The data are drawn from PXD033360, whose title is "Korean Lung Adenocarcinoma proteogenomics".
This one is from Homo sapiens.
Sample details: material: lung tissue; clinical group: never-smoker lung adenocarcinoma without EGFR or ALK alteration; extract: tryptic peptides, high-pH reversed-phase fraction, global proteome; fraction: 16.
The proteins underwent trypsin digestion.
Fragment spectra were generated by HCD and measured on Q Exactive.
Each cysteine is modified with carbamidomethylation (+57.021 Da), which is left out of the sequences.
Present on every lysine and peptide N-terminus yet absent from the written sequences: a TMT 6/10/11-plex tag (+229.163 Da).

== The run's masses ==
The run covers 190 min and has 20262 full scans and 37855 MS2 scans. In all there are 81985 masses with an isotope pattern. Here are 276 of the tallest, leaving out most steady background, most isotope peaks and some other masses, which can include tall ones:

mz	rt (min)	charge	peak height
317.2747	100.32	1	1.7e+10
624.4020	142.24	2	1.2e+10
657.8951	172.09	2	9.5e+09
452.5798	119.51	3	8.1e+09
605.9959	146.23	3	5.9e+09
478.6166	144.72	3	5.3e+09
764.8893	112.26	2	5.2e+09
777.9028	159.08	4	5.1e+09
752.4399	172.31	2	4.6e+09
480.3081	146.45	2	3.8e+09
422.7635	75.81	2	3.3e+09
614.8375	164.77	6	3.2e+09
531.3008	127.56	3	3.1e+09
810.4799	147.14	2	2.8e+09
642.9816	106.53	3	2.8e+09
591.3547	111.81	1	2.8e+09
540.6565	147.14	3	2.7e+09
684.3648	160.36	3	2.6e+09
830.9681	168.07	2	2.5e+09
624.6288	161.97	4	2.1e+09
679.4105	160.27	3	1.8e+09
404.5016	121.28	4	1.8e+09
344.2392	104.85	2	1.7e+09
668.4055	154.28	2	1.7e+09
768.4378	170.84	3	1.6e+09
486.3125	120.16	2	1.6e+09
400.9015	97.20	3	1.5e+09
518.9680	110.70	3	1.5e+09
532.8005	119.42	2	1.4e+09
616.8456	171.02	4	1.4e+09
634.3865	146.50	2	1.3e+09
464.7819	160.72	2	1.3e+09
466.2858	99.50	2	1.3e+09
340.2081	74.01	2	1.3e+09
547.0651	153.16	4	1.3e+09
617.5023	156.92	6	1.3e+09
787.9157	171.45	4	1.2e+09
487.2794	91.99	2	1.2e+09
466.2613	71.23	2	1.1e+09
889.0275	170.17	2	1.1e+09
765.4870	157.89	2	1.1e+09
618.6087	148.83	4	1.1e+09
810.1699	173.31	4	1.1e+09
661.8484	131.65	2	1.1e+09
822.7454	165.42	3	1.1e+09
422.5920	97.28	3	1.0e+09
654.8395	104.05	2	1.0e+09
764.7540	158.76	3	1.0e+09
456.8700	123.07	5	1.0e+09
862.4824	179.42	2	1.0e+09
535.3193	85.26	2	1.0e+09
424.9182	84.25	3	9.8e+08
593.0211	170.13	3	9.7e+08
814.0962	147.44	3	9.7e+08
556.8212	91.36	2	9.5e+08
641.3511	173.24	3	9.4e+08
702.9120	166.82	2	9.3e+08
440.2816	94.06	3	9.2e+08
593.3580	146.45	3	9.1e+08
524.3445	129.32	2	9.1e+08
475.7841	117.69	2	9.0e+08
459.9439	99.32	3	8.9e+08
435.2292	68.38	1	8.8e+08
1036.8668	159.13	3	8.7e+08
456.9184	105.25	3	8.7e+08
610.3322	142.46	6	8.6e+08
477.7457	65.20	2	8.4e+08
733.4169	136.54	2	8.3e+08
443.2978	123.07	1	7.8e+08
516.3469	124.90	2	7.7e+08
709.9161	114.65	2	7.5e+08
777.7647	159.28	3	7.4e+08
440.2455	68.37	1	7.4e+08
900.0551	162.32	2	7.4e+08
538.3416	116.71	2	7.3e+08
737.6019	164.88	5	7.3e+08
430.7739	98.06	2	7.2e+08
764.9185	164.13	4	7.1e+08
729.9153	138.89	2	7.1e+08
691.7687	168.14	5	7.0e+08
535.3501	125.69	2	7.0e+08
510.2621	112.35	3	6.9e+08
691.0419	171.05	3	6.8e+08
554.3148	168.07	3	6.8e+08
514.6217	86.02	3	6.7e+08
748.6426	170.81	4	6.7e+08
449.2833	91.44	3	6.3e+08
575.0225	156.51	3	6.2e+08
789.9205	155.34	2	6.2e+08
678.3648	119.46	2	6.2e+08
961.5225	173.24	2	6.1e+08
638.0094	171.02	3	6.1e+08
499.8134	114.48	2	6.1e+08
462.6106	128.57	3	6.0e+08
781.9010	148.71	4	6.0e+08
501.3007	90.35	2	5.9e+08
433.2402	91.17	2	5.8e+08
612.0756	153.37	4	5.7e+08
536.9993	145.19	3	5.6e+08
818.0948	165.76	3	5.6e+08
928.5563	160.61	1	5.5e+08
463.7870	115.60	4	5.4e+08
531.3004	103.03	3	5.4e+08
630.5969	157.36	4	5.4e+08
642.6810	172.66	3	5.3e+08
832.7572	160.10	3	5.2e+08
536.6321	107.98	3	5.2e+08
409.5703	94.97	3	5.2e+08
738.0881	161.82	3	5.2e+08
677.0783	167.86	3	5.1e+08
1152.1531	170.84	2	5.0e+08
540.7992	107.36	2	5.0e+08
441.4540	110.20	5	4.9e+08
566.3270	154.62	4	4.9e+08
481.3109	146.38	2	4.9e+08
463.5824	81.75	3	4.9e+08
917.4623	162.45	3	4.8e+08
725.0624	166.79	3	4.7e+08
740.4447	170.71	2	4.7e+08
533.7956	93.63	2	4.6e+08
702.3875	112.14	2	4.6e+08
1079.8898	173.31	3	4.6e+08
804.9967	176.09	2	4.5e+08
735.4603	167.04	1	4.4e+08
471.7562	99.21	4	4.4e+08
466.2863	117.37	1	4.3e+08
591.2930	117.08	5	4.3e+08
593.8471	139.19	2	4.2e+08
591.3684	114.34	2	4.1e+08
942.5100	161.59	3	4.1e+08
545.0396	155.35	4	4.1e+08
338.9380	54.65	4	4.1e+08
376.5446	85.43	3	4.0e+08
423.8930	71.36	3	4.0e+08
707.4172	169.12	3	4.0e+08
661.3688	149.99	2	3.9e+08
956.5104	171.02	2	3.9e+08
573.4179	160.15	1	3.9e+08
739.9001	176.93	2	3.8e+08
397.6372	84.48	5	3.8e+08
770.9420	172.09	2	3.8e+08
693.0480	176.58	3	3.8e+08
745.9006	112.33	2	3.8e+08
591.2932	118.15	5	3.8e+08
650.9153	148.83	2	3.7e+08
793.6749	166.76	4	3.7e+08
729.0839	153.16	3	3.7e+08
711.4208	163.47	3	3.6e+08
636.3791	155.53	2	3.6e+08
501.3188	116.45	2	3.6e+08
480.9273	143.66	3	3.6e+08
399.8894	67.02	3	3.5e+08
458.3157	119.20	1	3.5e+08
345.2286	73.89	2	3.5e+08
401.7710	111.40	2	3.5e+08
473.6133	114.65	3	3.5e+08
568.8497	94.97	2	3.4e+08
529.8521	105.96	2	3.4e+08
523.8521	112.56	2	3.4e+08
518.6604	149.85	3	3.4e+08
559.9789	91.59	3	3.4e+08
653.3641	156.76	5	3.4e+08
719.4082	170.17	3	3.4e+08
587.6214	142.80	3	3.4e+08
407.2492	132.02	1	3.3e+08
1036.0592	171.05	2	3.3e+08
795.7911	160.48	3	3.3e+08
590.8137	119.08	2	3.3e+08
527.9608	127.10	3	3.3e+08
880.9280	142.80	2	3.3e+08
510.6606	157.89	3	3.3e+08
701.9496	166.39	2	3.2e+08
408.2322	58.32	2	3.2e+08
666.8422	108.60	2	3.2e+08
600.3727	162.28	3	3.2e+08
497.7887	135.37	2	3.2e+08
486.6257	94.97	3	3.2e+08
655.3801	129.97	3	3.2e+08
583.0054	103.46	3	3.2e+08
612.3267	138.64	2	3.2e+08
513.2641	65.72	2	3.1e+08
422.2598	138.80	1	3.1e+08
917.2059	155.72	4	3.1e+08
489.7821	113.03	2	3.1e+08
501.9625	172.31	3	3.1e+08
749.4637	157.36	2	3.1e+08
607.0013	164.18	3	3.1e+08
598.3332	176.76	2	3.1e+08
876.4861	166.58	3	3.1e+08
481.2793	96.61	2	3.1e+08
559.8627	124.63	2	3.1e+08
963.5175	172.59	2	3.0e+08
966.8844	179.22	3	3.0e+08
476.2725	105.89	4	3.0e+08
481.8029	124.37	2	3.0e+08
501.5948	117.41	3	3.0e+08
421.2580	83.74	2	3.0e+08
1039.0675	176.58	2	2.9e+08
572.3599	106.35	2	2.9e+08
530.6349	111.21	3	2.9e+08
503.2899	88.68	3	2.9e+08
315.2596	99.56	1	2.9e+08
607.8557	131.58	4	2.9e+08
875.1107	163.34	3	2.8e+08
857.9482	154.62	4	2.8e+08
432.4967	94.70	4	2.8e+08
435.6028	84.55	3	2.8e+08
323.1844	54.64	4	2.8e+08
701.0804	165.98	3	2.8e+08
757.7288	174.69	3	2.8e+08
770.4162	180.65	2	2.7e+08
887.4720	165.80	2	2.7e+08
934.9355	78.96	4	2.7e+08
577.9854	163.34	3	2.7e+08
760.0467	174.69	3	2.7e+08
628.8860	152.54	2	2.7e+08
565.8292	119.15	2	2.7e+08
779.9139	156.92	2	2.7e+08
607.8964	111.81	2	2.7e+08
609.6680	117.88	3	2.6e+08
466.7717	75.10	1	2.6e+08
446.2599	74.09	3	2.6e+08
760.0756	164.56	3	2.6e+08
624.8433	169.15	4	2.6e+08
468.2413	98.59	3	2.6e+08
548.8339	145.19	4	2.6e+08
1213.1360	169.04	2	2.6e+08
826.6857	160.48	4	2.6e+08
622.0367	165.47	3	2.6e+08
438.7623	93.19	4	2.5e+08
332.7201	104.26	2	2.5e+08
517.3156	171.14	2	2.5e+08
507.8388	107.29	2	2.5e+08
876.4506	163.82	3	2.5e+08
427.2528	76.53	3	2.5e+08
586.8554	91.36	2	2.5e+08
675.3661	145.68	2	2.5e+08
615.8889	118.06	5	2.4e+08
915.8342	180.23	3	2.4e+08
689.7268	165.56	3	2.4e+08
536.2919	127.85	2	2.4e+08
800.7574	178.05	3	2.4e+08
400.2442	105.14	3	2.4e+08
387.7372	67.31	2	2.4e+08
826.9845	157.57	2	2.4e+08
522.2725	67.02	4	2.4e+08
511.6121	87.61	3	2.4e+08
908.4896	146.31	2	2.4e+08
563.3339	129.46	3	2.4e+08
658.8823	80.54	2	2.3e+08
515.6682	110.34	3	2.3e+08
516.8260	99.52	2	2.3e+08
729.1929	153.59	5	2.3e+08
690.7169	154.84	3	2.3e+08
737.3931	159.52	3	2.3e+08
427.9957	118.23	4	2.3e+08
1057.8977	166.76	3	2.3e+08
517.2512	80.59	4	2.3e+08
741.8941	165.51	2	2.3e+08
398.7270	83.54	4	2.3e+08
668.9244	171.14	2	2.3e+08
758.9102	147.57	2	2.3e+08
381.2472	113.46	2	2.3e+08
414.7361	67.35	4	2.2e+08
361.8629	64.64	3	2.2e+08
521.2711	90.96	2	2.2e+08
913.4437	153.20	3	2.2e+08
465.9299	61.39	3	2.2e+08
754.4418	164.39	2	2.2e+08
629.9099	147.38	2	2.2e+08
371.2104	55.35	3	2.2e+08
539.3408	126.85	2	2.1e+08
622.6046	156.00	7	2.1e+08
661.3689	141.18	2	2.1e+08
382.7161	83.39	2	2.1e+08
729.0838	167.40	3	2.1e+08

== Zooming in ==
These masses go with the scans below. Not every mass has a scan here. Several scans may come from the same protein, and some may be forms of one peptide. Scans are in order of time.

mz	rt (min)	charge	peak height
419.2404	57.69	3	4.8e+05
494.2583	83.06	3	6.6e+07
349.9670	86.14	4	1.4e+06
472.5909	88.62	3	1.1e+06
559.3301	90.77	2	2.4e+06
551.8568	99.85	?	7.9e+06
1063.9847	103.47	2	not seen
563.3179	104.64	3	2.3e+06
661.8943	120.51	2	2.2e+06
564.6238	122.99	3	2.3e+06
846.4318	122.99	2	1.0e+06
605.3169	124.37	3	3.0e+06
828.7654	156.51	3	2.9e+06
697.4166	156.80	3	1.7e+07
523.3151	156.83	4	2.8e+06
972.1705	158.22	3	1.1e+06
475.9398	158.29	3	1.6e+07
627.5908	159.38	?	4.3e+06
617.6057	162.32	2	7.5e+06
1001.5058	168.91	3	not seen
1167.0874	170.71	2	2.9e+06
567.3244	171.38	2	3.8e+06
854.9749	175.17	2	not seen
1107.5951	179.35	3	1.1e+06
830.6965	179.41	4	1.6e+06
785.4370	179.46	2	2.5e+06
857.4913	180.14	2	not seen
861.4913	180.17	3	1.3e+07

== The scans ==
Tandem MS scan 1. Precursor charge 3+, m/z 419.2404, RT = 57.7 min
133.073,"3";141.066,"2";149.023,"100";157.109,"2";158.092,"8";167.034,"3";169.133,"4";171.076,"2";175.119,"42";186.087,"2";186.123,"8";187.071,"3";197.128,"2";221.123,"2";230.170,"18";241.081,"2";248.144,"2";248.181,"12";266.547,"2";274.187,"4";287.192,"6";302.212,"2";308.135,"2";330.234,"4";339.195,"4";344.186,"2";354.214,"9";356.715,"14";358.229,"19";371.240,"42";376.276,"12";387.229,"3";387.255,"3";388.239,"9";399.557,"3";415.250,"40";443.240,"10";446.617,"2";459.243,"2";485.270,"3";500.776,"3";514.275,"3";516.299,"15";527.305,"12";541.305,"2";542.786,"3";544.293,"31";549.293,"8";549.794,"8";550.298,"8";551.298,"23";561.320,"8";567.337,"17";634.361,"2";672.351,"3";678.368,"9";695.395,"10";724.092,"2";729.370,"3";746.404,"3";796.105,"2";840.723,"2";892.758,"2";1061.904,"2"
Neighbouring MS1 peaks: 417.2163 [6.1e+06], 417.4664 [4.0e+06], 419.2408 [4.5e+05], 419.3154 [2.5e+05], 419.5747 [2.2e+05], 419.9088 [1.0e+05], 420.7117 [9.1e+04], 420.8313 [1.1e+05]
Call: GAGEQGRPVR
Estimated confidence: 99%
Ion assignments: 175.119 is y1, 274.187 is y2, 371.240 is y3, 186.123 is y3^2, 356.715 is y6^2, 485.270 is y9^2, 287.192 is b1, 358.229 is b2, 415.250 is b3, 544.293 is b4, 672.351 is b5, 729.370 is b6, 443.240 is b7^2, 541.305 is b9^2, 157.109 is y1-H2O, 158.092 is y1-NH3, 354.214 is y3-NH3, 567.337 is y5-NH3, 695.395 is y6-NH3, 330.234 is a2, 387.255 is a3, 516.299 is a4, 169.133 is int PV-CO, 186.087 is int QG, 187.071 is int GE, 197.128 is int PV, 230.170 is tag ion

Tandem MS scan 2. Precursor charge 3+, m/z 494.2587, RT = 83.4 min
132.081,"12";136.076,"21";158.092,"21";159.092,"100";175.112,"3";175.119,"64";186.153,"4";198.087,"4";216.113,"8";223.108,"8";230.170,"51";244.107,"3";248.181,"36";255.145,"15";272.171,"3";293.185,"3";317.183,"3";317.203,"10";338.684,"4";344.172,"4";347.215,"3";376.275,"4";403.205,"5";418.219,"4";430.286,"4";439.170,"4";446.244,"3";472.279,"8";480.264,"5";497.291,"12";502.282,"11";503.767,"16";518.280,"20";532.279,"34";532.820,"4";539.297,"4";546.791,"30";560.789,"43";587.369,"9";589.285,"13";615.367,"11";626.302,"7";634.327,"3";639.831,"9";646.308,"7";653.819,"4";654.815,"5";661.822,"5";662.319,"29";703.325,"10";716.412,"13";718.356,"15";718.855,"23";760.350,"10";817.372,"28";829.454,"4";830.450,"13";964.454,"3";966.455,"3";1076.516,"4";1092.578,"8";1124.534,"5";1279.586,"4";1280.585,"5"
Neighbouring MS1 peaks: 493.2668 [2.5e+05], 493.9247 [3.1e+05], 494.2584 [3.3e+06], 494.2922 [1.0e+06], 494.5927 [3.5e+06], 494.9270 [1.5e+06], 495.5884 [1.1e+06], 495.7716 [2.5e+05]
Call: unidentified

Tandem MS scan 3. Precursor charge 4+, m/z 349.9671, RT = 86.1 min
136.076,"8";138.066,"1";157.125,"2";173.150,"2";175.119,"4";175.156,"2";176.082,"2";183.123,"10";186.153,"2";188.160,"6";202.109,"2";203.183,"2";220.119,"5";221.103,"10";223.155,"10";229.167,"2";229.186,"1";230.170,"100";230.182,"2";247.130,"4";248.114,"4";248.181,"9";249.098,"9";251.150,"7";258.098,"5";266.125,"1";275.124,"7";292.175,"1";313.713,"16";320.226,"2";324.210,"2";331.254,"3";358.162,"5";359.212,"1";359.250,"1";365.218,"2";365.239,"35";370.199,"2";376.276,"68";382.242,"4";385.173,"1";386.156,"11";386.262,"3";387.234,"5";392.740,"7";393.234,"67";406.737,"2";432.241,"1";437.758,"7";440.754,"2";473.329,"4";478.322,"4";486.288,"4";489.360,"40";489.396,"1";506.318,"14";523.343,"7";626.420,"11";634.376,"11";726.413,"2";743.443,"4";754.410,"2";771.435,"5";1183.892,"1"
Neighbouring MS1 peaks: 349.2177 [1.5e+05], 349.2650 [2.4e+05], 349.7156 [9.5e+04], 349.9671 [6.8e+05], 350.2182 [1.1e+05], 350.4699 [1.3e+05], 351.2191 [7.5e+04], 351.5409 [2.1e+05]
Call: YLQHHIK
Estimated confidence: 99%
Ion assignments: 376.276 is y1, 489.360 is y2, 626.420 is y3, 313.713 is y3^2, 382.242 is y4^2, 393.234 is b1, 506.318 is b2, 634.376 is b3, 771.435 is b4, 359.250 is y1-NH3, 437.758 is y5-NH3^2, 754.410 is b4-NH3, 365.239 is a1, 478.322 is a2, 743.443 is a4, 223.155 is int HI-CO, 247.130 is int HH-CO, 251.150 is int HI, 266.125 is int QH, 275.124 is int HH, 136.076 is Imm-Y, 230.170 is tag ion

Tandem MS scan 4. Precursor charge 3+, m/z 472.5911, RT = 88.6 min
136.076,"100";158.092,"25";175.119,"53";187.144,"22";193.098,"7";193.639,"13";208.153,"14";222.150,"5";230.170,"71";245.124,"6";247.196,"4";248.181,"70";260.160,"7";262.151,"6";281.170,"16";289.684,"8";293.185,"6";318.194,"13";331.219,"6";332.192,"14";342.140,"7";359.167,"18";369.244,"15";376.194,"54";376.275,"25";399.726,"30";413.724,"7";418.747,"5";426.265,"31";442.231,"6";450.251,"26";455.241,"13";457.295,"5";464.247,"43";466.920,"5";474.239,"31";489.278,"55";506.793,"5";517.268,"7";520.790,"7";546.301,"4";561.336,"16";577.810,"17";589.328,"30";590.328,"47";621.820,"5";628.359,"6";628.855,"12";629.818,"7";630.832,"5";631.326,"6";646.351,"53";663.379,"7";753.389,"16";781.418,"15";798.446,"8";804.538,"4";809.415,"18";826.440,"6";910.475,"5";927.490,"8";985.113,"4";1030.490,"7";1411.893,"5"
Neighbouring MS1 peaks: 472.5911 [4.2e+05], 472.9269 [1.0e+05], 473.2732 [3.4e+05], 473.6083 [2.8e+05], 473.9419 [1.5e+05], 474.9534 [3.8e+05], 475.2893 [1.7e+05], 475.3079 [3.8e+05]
Call: RGYGYTINSR
Estimated confidence: 99%
Ion assignments: 175.119 is y1, 262.151 is y2, 376.194 is y3, 489.278 is y4, 590.328 is y5, 753.389 is y6, 1030.490 is y9, 193.639 is b1^2, 222.150 is b2^2, 663.379 is b4, 332.192 is b4^2, 826.440 is b5, 413.724 is b5^2, 927.490 is b6, 464.247 is b6^2, 520.790 is b7^2, 577.810 is b8^2, 158.092 is y1-NH3, 245.124 is y2-NH3, 359.167 is y3-NH3, 426.265 is b2-NH3, 589.328 is b3-NH3, 646.351 is b4-NH3, 809.415 is b5-NH3, 455.241 is b6-H2O^2, 798.446 is a5, 466.920 is p-NH3^3, 136.076 is Imm-Y, 230.170 is tag ion

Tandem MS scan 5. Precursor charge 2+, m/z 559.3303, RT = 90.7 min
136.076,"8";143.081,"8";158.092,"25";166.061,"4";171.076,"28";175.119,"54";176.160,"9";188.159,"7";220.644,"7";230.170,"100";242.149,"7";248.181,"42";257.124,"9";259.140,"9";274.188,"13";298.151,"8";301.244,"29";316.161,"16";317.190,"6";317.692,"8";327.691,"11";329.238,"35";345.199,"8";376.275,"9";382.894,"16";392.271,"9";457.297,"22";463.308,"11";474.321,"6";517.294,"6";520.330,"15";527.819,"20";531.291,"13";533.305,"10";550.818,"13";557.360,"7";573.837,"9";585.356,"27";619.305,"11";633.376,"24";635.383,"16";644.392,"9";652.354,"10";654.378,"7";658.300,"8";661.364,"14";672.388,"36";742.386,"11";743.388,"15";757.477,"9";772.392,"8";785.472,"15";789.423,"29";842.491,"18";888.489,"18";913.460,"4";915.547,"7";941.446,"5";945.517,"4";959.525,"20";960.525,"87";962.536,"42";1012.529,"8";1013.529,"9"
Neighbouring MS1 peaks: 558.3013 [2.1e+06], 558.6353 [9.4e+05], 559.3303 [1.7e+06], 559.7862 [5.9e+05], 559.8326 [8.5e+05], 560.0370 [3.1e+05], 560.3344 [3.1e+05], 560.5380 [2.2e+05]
Call: VQQSLGTR
Estimated confidence: 99%
Ion assignments: 175.119 is y1, 533.305 is y5, 661.364 is y6, 789.423 is y7, 329.238 is b1, 457.297 is b2, 585.356 is b3, 672.388 is b4, 785.472 is b5, 842.491 is b6, 158.092 is y1-NH3, 259.140 is y2-NH3, 316.161 is y3-NH3, 772.392 is y7-NH3, 654.378 is b4-H2O, 301.244 is a1, 557.360 is a3, 644.392 is a4, 757.477 is a5, 550.818 is p-NH3^2, 230.170 is tag ion

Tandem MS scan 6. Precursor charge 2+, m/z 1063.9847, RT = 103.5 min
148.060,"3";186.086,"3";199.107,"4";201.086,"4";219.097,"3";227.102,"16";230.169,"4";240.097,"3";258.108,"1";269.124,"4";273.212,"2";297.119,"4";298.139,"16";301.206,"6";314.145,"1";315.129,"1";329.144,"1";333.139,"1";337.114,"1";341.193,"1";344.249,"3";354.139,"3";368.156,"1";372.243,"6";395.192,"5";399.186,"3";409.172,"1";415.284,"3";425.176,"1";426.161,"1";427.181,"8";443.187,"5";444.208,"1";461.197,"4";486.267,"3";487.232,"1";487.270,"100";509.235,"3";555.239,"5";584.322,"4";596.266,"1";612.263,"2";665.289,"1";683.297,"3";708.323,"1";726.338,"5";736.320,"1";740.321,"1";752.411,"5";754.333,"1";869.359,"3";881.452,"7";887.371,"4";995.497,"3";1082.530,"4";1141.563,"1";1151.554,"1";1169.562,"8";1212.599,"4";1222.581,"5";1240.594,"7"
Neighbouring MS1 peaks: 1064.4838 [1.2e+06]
Call: AADPPAENSSAPEAEQGGAE
Estimated confidence: 99%
Ion assignments: 148.060 is y1, 219.097 is y2, 333.139 is y4, 461.197 is y5, 887.371 is y9, 301.206 is b1, 372.243 is b2, 487.270 is b3, 584.322 is b4, 752.411 is b6, 881.452 is b7, 995.497 is b8, 1082.530 is b9, 1169.562 is b10, 1240.594 is b11, 201.086 is y2-H2O, 258.108 is y3-H2O, 315.129 is y4-H2O, 443.187 is y5-H2O, 869.359 is y9-H2O, 1151.554 is b10-H2O, 1222.581 is b11-H2O, 273.212 is a1, 344.249 is a2, 1141.563 is a10, 1212.599 is a11, 186.086 is int QG, 199.107 is int PE-CO, 227.102 is int PE, 298.139 is int PAE, 314.145 is int QGGA, 329.144 is int AEQ, 395.192 is int PPAE, 427.181 is int PEAE, 509.235 is int PPAEN, 555.239 is int PEAEQ, 596.266 is int PPAENS, 612.263 is int PEAEQG, 230.169 is tag ion

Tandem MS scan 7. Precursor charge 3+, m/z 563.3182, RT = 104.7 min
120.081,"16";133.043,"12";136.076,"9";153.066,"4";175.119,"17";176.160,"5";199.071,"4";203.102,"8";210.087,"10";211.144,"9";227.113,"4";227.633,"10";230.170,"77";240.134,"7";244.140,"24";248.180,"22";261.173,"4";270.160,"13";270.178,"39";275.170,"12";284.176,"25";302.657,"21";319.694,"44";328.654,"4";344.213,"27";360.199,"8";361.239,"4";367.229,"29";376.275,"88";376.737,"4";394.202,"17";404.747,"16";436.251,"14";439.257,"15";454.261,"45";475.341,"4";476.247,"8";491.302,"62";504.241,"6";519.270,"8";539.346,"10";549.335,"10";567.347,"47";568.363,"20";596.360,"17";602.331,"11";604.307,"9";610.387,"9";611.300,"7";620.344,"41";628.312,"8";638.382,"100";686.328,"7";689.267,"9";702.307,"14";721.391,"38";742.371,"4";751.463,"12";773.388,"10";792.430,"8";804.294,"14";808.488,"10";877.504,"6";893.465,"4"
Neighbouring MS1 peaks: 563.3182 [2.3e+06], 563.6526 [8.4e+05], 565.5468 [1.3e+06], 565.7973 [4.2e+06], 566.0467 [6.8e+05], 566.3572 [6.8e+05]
Call: HSLALGSATEDK with an M+1 precursor
Estimated confidence: 99%
Ion assignments: 376.275 is y1, 491.302 is y2, 620.344 is y3, 721.391 is y4, 792.430 is y5, 367.229 is b1, 454.261 is b2, 227.633 is b2^2, 567.347 is b3, 284.176 is b3^2, 638.382 is b4, 319.694 is b4^2, 751.463 is b5, 808.488 is b6, 404.747 is b6^2, 602.331 is y3-H2O, 436.251 is b2-H2O, 549.335 is b3-H2O, 275.170 is b3-H2O^2, 877.504 is b7-H2O, 439.257 is b7-H2O^2, 539.346 is a3, 610.387 is a4, 230.170 is tag ion

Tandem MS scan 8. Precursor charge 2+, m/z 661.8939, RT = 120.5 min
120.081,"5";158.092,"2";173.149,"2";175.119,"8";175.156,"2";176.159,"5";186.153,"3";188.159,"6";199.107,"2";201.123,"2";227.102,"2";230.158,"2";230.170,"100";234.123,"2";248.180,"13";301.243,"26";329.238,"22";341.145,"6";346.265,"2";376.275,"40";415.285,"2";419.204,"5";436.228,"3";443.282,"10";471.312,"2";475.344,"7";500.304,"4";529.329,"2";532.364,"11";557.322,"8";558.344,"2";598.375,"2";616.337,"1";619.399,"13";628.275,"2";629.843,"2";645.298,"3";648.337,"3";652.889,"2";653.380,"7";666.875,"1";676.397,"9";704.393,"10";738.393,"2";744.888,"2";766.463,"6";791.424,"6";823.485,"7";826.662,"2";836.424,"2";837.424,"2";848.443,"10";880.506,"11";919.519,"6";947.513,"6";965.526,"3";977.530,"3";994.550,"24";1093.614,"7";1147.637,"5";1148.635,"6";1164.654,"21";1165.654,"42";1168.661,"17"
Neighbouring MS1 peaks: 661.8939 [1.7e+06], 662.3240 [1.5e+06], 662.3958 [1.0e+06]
Call: VNGGFSGVK
Estimated confidence: 99%
Ion assignments: 376.275 is y1, 475.344 is y2, 532.364 is y3, 619.399 is y4, 766.463 is y5, 823.485 is y6, 880.506 is y7, 994.550 is y8, 329.238 is b1, 443.282 is b2, 500.304 is b3, 557.322 is b4, 704.393 is b5, 791.424 is b6, 848.443 is b7, 947.513 is b8, 977.530 is y8-NH3, 301.243 is a1, 415.285 is a2, 529.329 is a4, 676.397 is a5, 919.519 is a8, 652.889 is p-H2O^2, 653.380 is p-NH3^2, 120.081 is Imm-F, 230.170 is tag ion

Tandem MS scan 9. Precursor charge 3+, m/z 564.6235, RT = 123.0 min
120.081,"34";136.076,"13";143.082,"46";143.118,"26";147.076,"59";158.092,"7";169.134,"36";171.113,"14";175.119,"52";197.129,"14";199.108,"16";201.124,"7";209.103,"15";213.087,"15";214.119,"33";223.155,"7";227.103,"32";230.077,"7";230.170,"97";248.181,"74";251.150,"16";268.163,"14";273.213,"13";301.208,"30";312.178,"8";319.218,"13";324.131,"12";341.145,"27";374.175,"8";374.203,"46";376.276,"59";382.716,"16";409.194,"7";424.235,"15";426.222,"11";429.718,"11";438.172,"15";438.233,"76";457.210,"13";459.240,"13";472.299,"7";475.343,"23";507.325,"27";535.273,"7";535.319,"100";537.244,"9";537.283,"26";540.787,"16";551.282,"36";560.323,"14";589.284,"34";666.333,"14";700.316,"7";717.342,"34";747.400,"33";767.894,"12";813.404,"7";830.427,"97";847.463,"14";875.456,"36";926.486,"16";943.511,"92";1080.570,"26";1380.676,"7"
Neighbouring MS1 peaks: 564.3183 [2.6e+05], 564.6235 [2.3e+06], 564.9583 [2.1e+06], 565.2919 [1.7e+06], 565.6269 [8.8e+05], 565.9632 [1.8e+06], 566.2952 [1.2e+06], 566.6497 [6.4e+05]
Call: APHPDQPEFTPVQ
Estimated confidence: 98%
Ion assignments: 147.076 is y1, 301.208 is b1, 535.319 is b3, 268.163 is b3^2, 747.400 is b5, 374.203 is b5^2, 875.456 is b6, 438.233 is b6^2, 551.282 is b8^2, 429.718 is b6-NH3^2, 666.333 is b10-H2O^2, 273.213 is a1, 507.325 is a3, 847.463 is a6, 341.145 is int PDQ, 120.081 is Imm-F, 230.170 is tag ion

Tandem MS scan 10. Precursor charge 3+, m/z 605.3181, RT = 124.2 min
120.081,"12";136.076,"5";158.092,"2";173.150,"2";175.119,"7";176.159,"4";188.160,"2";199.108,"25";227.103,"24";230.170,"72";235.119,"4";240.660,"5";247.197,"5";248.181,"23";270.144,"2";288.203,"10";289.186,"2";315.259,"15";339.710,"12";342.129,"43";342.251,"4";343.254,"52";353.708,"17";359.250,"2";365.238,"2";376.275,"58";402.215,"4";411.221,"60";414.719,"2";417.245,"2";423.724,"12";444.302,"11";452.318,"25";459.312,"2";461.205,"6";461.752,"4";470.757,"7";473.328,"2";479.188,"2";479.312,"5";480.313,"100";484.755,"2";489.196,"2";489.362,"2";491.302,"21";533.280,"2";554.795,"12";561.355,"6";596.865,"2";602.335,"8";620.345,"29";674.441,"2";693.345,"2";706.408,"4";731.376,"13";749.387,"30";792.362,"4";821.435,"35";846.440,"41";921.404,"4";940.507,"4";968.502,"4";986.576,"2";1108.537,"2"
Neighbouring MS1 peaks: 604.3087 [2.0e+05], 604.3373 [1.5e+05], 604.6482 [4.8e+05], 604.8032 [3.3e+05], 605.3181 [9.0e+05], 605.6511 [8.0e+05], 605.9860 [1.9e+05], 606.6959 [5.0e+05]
Call: LHPEDFPEEDK
Estimated confidence: 99%
Ion assignments: 376.275 is y1, 491.302 is y2, 620.345 is y3, 749.387 is y4, 846.440 is y5, 423.724 is y5^2, 1108.537 is y7, 343.254 is b1, 480.313 is b2, 240.660 is b2^2, 289.186 is b3^2, 706.408 is b4, 353.708 is b4^2, 821.435 is b5, 411.221 is b5^2, 968.502 is b6, 484.755 is b6^2, 533.280 is b7^2, 359.250 is y1-NH3, 602.335 is y3-H2O, 731.376 is y4-H2O, 414.719 is y5-H2O^2, 402.215 is b5-H2O^2, 315.259 is a1, 452.318 is a2, 940.507 is a6, 199.108 is int PE-CO, 227.103 is int PE, 235.119 is int HP, 342.129 is int PED, 479.188 is int HPED, 489.196 is int PEDF, 120.081 is Imm-F, 230.170 is tag ion

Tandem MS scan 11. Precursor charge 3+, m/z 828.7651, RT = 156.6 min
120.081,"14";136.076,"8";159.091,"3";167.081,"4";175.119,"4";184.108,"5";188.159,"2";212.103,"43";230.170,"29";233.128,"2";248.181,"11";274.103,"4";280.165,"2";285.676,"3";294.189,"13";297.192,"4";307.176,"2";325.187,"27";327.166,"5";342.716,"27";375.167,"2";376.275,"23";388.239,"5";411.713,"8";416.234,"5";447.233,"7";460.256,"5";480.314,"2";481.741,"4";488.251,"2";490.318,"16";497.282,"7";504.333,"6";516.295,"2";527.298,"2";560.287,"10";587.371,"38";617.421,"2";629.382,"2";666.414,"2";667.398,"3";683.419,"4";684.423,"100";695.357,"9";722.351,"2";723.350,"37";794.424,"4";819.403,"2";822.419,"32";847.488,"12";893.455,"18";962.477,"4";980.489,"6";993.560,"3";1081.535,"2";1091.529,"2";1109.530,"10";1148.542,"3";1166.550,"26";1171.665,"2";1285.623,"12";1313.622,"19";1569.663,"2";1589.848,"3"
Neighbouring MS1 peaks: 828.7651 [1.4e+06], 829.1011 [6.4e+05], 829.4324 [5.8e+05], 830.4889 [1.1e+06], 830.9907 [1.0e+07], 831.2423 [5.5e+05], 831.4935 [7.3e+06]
Call: GESGYVASEGFPNLYPPNK
Estimated confidence: 99%
Ion assignments: 376.275 is y1, 490.318 is y2, 587.371 is y3, 294.189 is y3^2, 684.423 is y4, 342.716 is y4^2, 847.488 is y5, 1171.665 is y8, 416.234 is b2, 560.287 is b4, 723.350 is b5, 822.419 is b6, 893.455 is b7, 980.489 is b8, 1109.530 is b9, 1166.550 is b10, 1313.622 is b11, 285.676 is y3-NH3^2, 666.414 is y4-H2O, 667.398 is y4-NH3, 962.477 is b8-H2O, 1091.529 is b9-H2O, 1148.542 is b10-H2O, 388.239 is a2, 695.357 is a5, 794.424 is a6, 1081.535 is a9, 1285.623 is a11, 184.108 is int PN-CO, 212.103 is int PN, 274.103 is int ESG, 325.187 is int PNL, 488.251 is int PNLY, 120.081 is Imm-F, 136.076 is Imm-Y, 230.170 is tag ion

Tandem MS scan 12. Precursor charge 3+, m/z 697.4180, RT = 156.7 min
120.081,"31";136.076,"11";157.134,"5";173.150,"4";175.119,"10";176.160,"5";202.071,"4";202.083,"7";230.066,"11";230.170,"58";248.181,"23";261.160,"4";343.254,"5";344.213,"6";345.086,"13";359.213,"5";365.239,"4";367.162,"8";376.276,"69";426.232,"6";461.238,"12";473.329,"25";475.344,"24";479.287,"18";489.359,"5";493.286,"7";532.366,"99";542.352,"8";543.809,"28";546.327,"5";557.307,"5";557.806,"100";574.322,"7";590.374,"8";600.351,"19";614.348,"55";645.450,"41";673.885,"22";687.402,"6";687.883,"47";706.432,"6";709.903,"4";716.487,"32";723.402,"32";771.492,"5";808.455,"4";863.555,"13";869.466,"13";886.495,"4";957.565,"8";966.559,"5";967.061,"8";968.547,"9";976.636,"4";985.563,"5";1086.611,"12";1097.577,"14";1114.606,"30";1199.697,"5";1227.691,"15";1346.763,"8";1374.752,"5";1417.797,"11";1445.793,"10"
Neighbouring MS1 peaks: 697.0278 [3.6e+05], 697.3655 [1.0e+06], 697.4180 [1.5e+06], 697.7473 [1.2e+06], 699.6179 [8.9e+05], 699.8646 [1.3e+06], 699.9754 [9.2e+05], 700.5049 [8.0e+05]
Call: NLRESGVELFAIGVK
Estimated confidence: 99%
Ion assignments: 376.276 is y1, 475.344 is y2, 532.366 is y3, 645.450 is y4, 716.487 is y5, 863.555 is y6, 976.636 is y7, 344.213 is b1, 886.495 is b6, 985.563 is b7, 493.286 is b7^2, 1114.606 is b8, 557.806 is b8^2, 1227.691 is b9, 614.348 is b9^2, 1374.752 is b10, 687.883 is b10^2, 1445.793 is b11, 723.402 is b11^2, 808.455 is b13^2, 869.466 is b6-NH3, 1097.577 is b8-NH3, 957.565 is a7, 1086.611 is a8, 1199.697 is a9, 1346.763 is a10, 1417.797 is a11, 261.160 is int LF, 461.238 is int ELFA, 120.081 is Imm-F, 230.170 is tag ion

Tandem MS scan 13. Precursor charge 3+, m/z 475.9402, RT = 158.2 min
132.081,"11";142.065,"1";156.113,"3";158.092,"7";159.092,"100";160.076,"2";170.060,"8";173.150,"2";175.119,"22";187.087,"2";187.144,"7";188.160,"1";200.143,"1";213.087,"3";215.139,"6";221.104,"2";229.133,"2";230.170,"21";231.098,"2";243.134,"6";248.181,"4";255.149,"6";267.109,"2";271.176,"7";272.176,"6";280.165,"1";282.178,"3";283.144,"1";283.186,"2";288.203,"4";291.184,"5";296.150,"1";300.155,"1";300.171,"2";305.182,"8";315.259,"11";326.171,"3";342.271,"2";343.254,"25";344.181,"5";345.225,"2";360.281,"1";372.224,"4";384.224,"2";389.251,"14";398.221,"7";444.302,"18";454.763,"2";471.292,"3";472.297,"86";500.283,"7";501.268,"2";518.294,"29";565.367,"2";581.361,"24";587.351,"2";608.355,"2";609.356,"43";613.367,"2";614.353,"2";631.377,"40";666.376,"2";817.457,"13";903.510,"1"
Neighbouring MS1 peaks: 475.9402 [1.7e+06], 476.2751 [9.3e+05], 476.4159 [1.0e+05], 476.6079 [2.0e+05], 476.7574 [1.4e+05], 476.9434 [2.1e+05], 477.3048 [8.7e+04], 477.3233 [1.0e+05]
Call: LEHWLETLR
Estimated confidence: 99%
Ion assignments: 175.119 is y1, 288.203 is y2, 389.251 is y3, 518.294 is y4, 631.377 is y5, 817.457 is y6, 343.254 is b1, 472.297 is b2, 609.356 is b3, 305.182 is b3^2, 398.221 is b4^2, 454.763 is b5^2, 158.092 is y1-NH3, 271.176 is y2-NH3, 372.224 is y3-NH3, 500.283 is y4-H2O, 501.268 is y4-NH3, 613.367 is y5-H2O, 614.353 is y5-NH3, 315.259 is a1, 444.302 is a2, 581.361 is a3, 187.144 is int TL-CO, 213.087 is int ET-H2O, 215.139 is int TL, 231.098 is int ET, 243.134 is int LE, 267.109 is int EH, 272.176 is int WL-CO, 300.171 is int WL, 326.171 is int LET-H2O, 344.181 is int LET, 159.092 is Imm-W, 230.170 is tag ion

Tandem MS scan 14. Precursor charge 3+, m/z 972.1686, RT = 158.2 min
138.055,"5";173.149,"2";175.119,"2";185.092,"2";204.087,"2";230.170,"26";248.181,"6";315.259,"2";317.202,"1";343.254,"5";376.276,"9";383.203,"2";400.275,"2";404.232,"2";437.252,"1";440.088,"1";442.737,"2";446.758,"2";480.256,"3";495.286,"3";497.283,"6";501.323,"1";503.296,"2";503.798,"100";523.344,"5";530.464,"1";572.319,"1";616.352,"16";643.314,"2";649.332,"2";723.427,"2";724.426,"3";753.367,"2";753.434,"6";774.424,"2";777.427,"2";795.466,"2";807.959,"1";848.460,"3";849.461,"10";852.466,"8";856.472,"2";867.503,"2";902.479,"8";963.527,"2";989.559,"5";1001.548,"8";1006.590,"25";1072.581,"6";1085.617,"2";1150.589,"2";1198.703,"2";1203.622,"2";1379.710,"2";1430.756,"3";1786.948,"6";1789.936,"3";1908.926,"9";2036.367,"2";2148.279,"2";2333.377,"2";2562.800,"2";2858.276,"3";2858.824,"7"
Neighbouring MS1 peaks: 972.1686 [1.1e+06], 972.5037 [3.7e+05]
Call: IGTDGTQVAMVQFTDDPRTEFK
Estimated confidence: 99%
Ion assignments: 376.276 is y1, 523.344 is y2, 753.434 is y4, 1006.590 is y6, 503.798 is y6^2, 343.254 is b1, 400.275 is b2, 501.323 is b3, 616.352 is b4, 774.424 is b6, 902.479 is b7, 1001.548 is b8, 1072.581 is b9, 1203.622 is b10, 1430.756 is b12, 1908.926 is b16, 446.758 is y5-NH3^2, 989.559 is y6-NH3, 495.286 is y6-NH3^2, 315.259 is a1, 230.170 is tag ion

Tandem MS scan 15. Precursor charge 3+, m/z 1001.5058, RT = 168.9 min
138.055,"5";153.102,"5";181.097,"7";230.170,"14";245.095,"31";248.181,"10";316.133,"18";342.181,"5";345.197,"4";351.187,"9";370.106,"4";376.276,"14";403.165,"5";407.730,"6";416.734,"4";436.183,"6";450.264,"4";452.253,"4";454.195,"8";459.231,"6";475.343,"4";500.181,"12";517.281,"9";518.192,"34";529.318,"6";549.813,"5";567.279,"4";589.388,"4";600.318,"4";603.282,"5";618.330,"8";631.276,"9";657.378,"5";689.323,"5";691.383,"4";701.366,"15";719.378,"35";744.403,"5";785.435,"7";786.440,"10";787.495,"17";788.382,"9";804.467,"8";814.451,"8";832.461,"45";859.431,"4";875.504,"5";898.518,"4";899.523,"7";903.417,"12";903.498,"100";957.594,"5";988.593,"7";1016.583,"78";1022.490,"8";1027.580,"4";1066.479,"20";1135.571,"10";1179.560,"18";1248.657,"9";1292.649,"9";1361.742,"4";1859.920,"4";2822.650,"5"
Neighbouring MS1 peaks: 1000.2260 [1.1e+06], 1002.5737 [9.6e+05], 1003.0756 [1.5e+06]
Call: GTETTLALPM[Oxidation]ASDLLLYDVTENSM[Oxidation]R
Estimated confidence: 30%
Not ruled out: other (confidence 70%)
Ion assignments: 517.281 is b3, 618.330 is b4, 719.378 is b5, 832.461 is b6, 903.498 is b7, 1016.583 is b8, 459.231 is y4-CH4SO, 689.323 is y6-CH4SO, 903.417 is y8-CH4SO, 1066.479 is y9-CH4SO, 1179.560 is y10-CH4SO, 1292.649 is y11-CH4SO, 600.318 is b4-H2O, 701.366 is b5-H2O, 814.451 is b6-H2O, 691.383 is a5, 804.467 is a6, 875.504 is a7, 988.593 is a8, 316.133 is int PM[Oxidation]A, 403.165 is int PM[Oxidation]AS, 518.192 is int PM[Oxidation]ASD, 631.276 is int PM[Oxidation]ASDL, 230.170 is tag ion

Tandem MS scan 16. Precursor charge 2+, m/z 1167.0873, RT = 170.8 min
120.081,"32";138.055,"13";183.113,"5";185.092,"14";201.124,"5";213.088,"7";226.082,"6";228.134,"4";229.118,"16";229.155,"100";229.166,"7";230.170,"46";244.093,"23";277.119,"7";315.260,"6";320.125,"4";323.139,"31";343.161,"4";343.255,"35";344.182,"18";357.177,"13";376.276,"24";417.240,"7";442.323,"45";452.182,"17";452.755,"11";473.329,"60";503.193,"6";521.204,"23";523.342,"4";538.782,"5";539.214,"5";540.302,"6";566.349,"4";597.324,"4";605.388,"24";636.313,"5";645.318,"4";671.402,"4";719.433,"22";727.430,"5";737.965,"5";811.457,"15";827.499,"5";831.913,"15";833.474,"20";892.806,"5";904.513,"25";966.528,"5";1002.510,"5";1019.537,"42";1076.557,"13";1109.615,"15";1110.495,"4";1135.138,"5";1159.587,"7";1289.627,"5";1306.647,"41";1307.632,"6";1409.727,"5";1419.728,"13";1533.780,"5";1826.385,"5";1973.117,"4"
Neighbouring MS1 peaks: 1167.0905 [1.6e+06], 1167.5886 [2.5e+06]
Call: IVYNNADGTEINEVEVDPI
Estimated confidence: 99%
Ion assignments: 229.155 is y2, 344.182 is y3, 343.255 is b1, 442.323 is b2, 605.388 is b3, 719.433 is b4, 833.474 is b5, 904.513 is b6, 1019.537 is b7, 1076.557 is b8, 1306.647 is b10, 1419.728 is b11, 1533.780 is b12, 1002.510 is b7-NH3, 1159.587 is b9-H2O, 1289.627 is b10-NH3, 315.260 is a1, 185.092 is int DP-CO, 201.124 is int EV-CO, 213.088 is int DP, 226.082 is int NE-H2O, 228.134 is int IN, 229.118 is int EV, 244.093 is int NE, 343.161 is int NEV, 357.177 is int EIN, 230.170 is tag ion

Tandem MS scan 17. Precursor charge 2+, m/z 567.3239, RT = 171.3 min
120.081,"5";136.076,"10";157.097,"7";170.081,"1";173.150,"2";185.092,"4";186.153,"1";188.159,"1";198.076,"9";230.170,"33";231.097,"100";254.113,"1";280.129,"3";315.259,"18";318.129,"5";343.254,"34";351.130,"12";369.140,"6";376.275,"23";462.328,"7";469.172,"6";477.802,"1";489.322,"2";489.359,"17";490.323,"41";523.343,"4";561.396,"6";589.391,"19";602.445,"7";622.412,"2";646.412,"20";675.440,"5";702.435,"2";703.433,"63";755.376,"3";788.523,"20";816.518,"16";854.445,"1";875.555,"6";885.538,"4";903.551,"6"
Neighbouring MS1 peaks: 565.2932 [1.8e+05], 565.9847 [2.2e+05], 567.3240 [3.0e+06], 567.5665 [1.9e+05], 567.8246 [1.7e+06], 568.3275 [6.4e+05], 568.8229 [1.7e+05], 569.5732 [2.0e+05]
Call: IFVGGLSPD
Estimated confidence: 99%
Ion assignments: 231.097 is y2, 318.129 is y3, 343.254 is b1, 490.323 is b2, 589.391 is b3, 646.412 is b4, 703.433 is b5, 816.518 is b6, 903.551 is b7, 885.538 is b7-H2O, 315.259 is a1, 462.328 is a2, 561.396 is a3, 675.440 is a5, 788.523 is a6, 875.555 is a7, 157.097 is int VG, 185.092 is int SP, 120.081 is Imm-F, 230.170 is tag ion

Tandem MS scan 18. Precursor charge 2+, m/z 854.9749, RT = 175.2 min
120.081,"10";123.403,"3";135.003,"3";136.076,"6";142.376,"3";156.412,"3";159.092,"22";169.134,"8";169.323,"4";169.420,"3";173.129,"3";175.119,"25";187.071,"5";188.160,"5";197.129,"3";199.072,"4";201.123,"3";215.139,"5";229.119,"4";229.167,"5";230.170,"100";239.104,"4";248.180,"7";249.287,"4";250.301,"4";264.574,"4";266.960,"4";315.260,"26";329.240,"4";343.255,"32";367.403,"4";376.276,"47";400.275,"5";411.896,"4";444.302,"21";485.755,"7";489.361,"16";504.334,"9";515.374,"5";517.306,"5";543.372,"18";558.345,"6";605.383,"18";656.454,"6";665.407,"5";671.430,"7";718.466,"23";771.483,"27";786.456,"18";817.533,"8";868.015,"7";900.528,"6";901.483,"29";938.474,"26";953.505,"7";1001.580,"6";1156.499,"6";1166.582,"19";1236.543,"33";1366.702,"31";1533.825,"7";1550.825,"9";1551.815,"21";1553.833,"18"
Call: ITVLDETWTVFR
Estimated confidence: 99%
Ion assignments: 175.119 is y1, 938.474 is y7, 1166.582 is y9, 1366.702 is y11, 343.255 is b1, 444.302 is b2, 543.372 is b3, 656.454 is b4, 771.483 is b5, 900.528 is b6, 1001.580 is b7, 315.260 is a1, 515.374 is a3, 120.081 is Imm-F, 159.092 is Imm-W, 230.170 is tag ion

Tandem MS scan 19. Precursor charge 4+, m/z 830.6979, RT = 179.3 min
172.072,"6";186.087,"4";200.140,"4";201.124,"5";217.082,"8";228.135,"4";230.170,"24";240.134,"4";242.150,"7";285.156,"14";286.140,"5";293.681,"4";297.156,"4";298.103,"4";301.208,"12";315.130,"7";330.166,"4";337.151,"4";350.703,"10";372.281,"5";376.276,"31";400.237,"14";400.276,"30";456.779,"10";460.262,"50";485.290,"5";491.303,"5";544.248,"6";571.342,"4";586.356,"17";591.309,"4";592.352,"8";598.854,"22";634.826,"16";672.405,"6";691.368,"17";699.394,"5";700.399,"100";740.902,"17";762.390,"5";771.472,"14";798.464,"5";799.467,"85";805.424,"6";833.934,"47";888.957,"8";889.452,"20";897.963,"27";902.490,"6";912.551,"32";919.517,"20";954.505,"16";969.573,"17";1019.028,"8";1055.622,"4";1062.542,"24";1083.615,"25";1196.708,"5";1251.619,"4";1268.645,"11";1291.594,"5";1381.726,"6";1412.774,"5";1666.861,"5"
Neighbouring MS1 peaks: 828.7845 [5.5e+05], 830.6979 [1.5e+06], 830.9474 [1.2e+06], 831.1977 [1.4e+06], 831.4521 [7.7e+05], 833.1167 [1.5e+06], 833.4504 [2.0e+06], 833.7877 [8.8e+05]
Call: AVWNVLGNLSEIQGEVLSFDGNRTDK
Estimated confidence: 99%
Ion assignments: 376.276 is y1, 491.303 is y2, 592.352 is y3, 919.517 is y6, 460.262 is y6^2, 591.309 is y8^2, 1268.645 is y9, 634.826 is y9^2, 1381.726 is y10, 691.368 is y10^2, 740.902 is y11^2, 805.424 is y12^2, 1666.861 is y13, 833.934 is y13^2, 897.963 is y14^2, 954.505 is y15^2, 1019.028 is y16^2, 1062.542 is y17^2, 301.208 is b1, 400.276 is b2, 586.356 is b3, 700.399 is b4, 799.467 is b5, 912.551 is b6, 969.573 is b7, 1083.615 is b8, 1196.708 is b9, 1412.774 is b11, 902.490 is y6-NH3, 1251.619 is y9-NH3, 888.957 is y14-H2O^2, 889.452 is y14-NH3^2, 372.281 is a2, 672.405 is a4, 771.472 is a5, 1055.622 is a8, 172.072 is int GN, 186.087 is int QG, 200.140 is int NL-CO, 201.124 is int LS, 217.082 is int SE, 228.135 is int NL, 242.150 is int IQ, 285.156 is int LGN, 286.140 is int GEV, 315.130 is int QGE, 330.166 is int LSE, 230.170 is tag ion

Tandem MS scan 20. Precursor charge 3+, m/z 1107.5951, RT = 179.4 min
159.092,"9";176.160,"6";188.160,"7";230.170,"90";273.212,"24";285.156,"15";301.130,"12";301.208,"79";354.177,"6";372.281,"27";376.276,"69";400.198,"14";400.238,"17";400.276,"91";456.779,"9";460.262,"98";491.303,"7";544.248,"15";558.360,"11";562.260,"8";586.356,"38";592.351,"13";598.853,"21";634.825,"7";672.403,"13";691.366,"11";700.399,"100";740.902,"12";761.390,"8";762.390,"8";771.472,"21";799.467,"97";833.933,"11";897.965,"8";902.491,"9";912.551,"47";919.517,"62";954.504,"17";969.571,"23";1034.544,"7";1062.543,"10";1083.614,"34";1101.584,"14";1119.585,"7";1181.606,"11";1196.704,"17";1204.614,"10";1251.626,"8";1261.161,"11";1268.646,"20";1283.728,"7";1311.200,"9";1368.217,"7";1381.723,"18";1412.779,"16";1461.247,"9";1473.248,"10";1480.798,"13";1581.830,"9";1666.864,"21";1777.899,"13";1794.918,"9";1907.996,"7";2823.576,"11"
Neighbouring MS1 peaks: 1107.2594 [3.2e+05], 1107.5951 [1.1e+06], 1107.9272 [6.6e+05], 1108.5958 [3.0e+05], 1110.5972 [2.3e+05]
Call: AVWNVLGNLSEIQGEVLSFDGNRTDK with an M+1 precursor
Estimated confidence: 99%
Ion assignments: 376.276 is y1, 491.303 is y2, 592.351 is y3, 919.517 is y6, 460.262 is y6^2, 1034.544 is y7, 1181.606 is y8, 1268.646 is y9, 634.825 is y9^2, 1381.723 is y10, 691.366 is y10^2, 1480.798 is y11, 740.902 is y11^2, 1666.864 is y13, 833.933 is y13^2, 1794.918 is y14, 897.965 is y14^2, 1907.996 is y15, 954.504 is y15^2, 1062.543 is y17^2, 1204.614 is y20^2, 1261.161 is y21^2, 301.208 is b1, 400.276 is b2, 586.356 is b3, 700.399 is b4, 799.467 is b5, 912.551 is b6, 969.571 is b7, 1083.614 is b8, 1196.704 is b9, 1283.728 is b10, 1412.779 is b11, 902.491 is y6-NH3, 1251.626 is y9-NH3, 1777.899 is y14-NH3, 273.212 is a1, 372.281 is a2, 558.360 is a3, 672.403 is a4, 771.472 is a5, 1101.584 is p-NH3^3, 285.156 is int LGN, 301.130 is int WN, 400.198 is int VWN, 159.092 is Imm-W, 230.170 is tag ion

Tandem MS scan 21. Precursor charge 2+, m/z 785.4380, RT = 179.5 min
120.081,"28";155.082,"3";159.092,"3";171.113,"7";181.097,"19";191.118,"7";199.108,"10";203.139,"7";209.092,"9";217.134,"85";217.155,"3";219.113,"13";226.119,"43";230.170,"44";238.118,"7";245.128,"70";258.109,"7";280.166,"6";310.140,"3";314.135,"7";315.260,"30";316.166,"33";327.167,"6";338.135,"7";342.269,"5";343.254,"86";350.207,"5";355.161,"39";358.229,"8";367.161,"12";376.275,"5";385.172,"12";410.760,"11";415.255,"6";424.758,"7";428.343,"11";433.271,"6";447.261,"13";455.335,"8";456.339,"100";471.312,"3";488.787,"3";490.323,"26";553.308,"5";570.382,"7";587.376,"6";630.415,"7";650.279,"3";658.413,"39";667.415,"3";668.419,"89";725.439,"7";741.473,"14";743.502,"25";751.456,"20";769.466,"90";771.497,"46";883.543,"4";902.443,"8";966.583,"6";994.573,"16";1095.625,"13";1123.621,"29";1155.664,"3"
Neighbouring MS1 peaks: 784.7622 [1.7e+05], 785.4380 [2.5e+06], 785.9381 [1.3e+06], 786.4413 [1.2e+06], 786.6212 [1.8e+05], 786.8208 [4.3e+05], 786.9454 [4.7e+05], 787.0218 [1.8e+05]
Call: ILPDTPQEPFAL
Estimated confidence: 99%
Ion assignments: 203.139 is y2, 350.207 is y3, 447.261 is y4, 343.254 is b1, 456.339 is b2, 668.419 is b4, 769.466 is b5, 994.573 is b7, 1123.621 is b8, 751.456 is b5-H2O, 315.260 is a1, 428.343 is a2, 741.473 is a5, 966.583 is a7, 1095.625 is a8, 171.113 is int TP-CO, 181.097 is int TP-H2O, 191.118 is int FA-CO, 199.108 is int TP, 217.134 is int PF-CO, 219.113 is int FA, 226.119 is int PQ, 245.128 is int PF, 258.109 is int QE, 314.135 is int PDT, 316.166 is int PFA, 327.167 is int TPQ, 355.161 is int PQE, 120.081 is Imm-F, 230.170 is tag ion

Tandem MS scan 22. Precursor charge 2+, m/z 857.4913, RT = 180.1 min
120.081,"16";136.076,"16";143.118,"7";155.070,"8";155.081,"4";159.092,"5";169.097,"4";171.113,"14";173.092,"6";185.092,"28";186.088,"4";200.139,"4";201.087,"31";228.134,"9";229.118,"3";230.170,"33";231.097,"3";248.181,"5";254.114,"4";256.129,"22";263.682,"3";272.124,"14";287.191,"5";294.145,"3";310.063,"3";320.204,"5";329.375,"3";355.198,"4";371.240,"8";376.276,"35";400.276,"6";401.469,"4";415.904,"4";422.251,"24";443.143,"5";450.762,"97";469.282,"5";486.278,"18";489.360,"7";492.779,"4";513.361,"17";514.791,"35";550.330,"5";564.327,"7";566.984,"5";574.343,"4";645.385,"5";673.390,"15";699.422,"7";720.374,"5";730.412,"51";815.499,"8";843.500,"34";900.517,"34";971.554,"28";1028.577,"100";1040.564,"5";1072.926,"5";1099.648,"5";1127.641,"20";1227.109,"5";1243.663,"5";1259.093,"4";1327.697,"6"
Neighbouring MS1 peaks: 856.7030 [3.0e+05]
Call: GLLCGLGAGVAEAVVV
Estimated confidence: 99%
Ion assignments: 287.191 is b1, 400.276 is b2, 513.361 is b3, 673.390 is b4, 730.412 is b5, 843.500 is b6, 900.517 is b7, 971.554 is b8, 1028.577 is b9, 1127.641 is b10, 815.499 is a6, 1099.648 is a10, 186.088 is int GAG, 228.134 is int GLG, 254.114 is int AEA-H2O, 272.124 is int AEA, 230.170 is tag ion

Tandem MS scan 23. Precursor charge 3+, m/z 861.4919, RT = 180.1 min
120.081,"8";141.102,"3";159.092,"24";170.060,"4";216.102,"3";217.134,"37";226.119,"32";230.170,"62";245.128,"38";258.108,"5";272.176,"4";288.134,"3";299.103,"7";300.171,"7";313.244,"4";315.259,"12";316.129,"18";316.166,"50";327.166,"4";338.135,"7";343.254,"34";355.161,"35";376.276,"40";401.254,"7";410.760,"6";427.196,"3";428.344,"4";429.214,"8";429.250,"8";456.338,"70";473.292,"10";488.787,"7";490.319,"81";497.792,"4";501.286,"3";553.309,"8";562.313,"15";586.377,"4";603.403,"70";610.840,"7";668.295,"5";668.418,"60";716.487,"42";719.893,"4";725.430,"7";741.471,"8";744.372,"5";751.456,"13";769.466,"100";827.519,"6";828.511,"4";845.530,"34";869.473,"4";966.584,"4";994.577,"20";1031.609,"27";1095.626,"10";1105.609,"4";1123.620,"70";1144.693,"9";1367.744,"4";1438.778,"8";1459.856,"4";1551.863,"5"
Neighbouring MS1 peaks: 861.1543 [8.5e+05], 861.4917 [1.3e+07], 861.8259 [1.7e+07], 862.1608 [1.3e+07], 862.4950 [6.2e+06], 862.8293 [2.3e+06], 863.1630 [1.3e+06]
Against scan 21, this peptide measures about 1012.59 Da heavier. Recurring here: that scan's b1, b2, b4, b5, b7 and b8. Shifted by that mass: that scan's y4 to 1459.856 (y10 here).
Call: ILPDTPQEPFALWEILNK
Estimated confidence: 99%
Ion assignments: 376.276 is y1, 490.319 is y2, 603.403 is y3, 716.487 is y4, 845.530 is y5, 1031.609 is y6, 1144.693 is y7, 1459.856 is y10, 343.254 is b1, 456.338 is b2, 668.418 is b4, 769.466 is b5, 994.577 is b7, 1123.620 is b8, 1367.744 is b10, 1438.778 is b11, 1551.863 is b12, 473.292 is y2-NH3, 586.377 is y3-NH3, 827.519 is y5-H2O, 828.511 is y5-NH3, 751.456 is b5-H2O, 1105.609 is b8-H2O, 315.259 is a1, 428.344 is a2, 741.471 is a5, 966.584 is a7, 1095.626 is a8, 217.134 is int PF-CO, 226.119 is int PQ, 245.128 is int PF, 258.108 is int QE, 272.176 is int LW-CO, 288.134 is int WE-CO, 300.171 is int LW, 316.129 is int WE, 316.166 is int PFA, 327.166 is int TPQ, 355.161 is int PQE, 429.214 is int LWE, 429.250 is int PFAL, 744.372 is int PFALWE, 120.081 is Imm-F, 159.092 is Imm-W, 230.170 is tag ion

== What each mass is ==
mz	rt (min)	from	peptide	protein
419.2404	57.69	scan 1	GAGEQGRPVR	YBX1
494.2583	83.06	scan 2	no label	-
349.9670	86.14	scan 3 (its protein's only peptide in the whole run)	YLQHHIK	ZFP91 (rests on one peptide)
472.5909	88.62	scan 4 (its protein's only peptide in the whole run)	RGYGYTINSR	MINPP1 (rests on one peptide)
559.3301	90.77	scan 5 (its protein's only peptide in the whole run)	VQQSLGTR	BZW2 (rests on one peptide)
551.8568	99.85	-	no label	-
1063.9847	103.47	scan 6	AADPPAENSSAPEAEQGGAE	YBX1
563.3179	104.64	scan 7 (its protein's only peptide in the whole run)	HSLALGSATEDK with an M+1 precursor	NUP188 (rests on one peptide)
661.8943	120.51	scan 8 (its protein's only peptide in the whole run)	VNGGFSGVK	MAN1A2 (rests on one peptide)
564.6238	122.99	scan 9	APHPDQPEFTPVQ	COL14A1
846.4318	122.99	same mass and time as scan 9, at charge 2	APHPDQPEFTPVQ	COL14A1
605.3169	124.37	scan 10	LHPEDFPEEDK	NDUFC2
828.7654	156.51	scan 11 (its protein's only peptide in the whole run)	GESGYVASEGFPNLYPPNK	PCOLCE (rests on one peptide)
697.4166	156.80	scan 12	NLRESGVELFAIGVK	COL14A1
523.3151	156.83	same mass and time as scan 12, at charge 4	NLRESGVELFAIGVK	COL14A1
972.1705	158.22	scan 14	IGTDGTQVAMVQFTDDPRTEFK	COL14A1
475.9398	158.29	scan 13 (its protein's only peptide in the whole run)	LEHWLETLR	LIMK1 (rests on one peptide)
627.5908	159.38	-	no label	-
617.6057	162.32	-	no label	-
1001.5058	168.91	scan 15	GTETTLALPM[Oxidation]ASDLLLYDVTENSM[Oxidation]R (only a guess)	COL14A1, if the peptide is right
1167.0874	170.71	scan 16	IVYNNADGTEINEVEVDPI	COL14A1
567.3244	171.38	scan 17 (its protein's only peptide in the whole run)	IFVGGLSPD	HNRNPD (rests on one peptide)
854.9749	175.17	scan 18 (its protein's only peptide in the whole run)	ITVLDETWTVFR	KIF16B (rests on one peptide)
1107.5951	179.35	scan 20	AVWNVLGNLSEIQGEVLSFDGNRTDK with an M+1 precursor	BAG5
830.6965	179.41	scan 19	AVWNVLGNLSEIQGEVLSFDGNRTDK	BAG5
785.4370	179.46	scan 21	ILPDTPQEPFAL	COL14A1
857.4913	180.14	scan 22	GLLCGLGAGVAEAVVV	SLC25A1
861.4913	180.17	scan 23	ILPDTPQEPFALWEILNK	COL14A1

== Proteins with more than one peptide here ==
- Scans 1 and 6: 2 peptides of Y-box-binding protein 1 (YBX1, P67809). These scans cover residues 225-234 and 305-324 of its 324 residues.
- Scans 9, 12, 14, 16, 21 and 23: 6 peptides of Collagen alpha-1(XIV) chain (COL14A1, Q05707). These scans cover residues 281-295, 567-585, 1065-1086, 1294-1311 and 1771-1783 of its 1796 residues. Scan 15 may belong here too.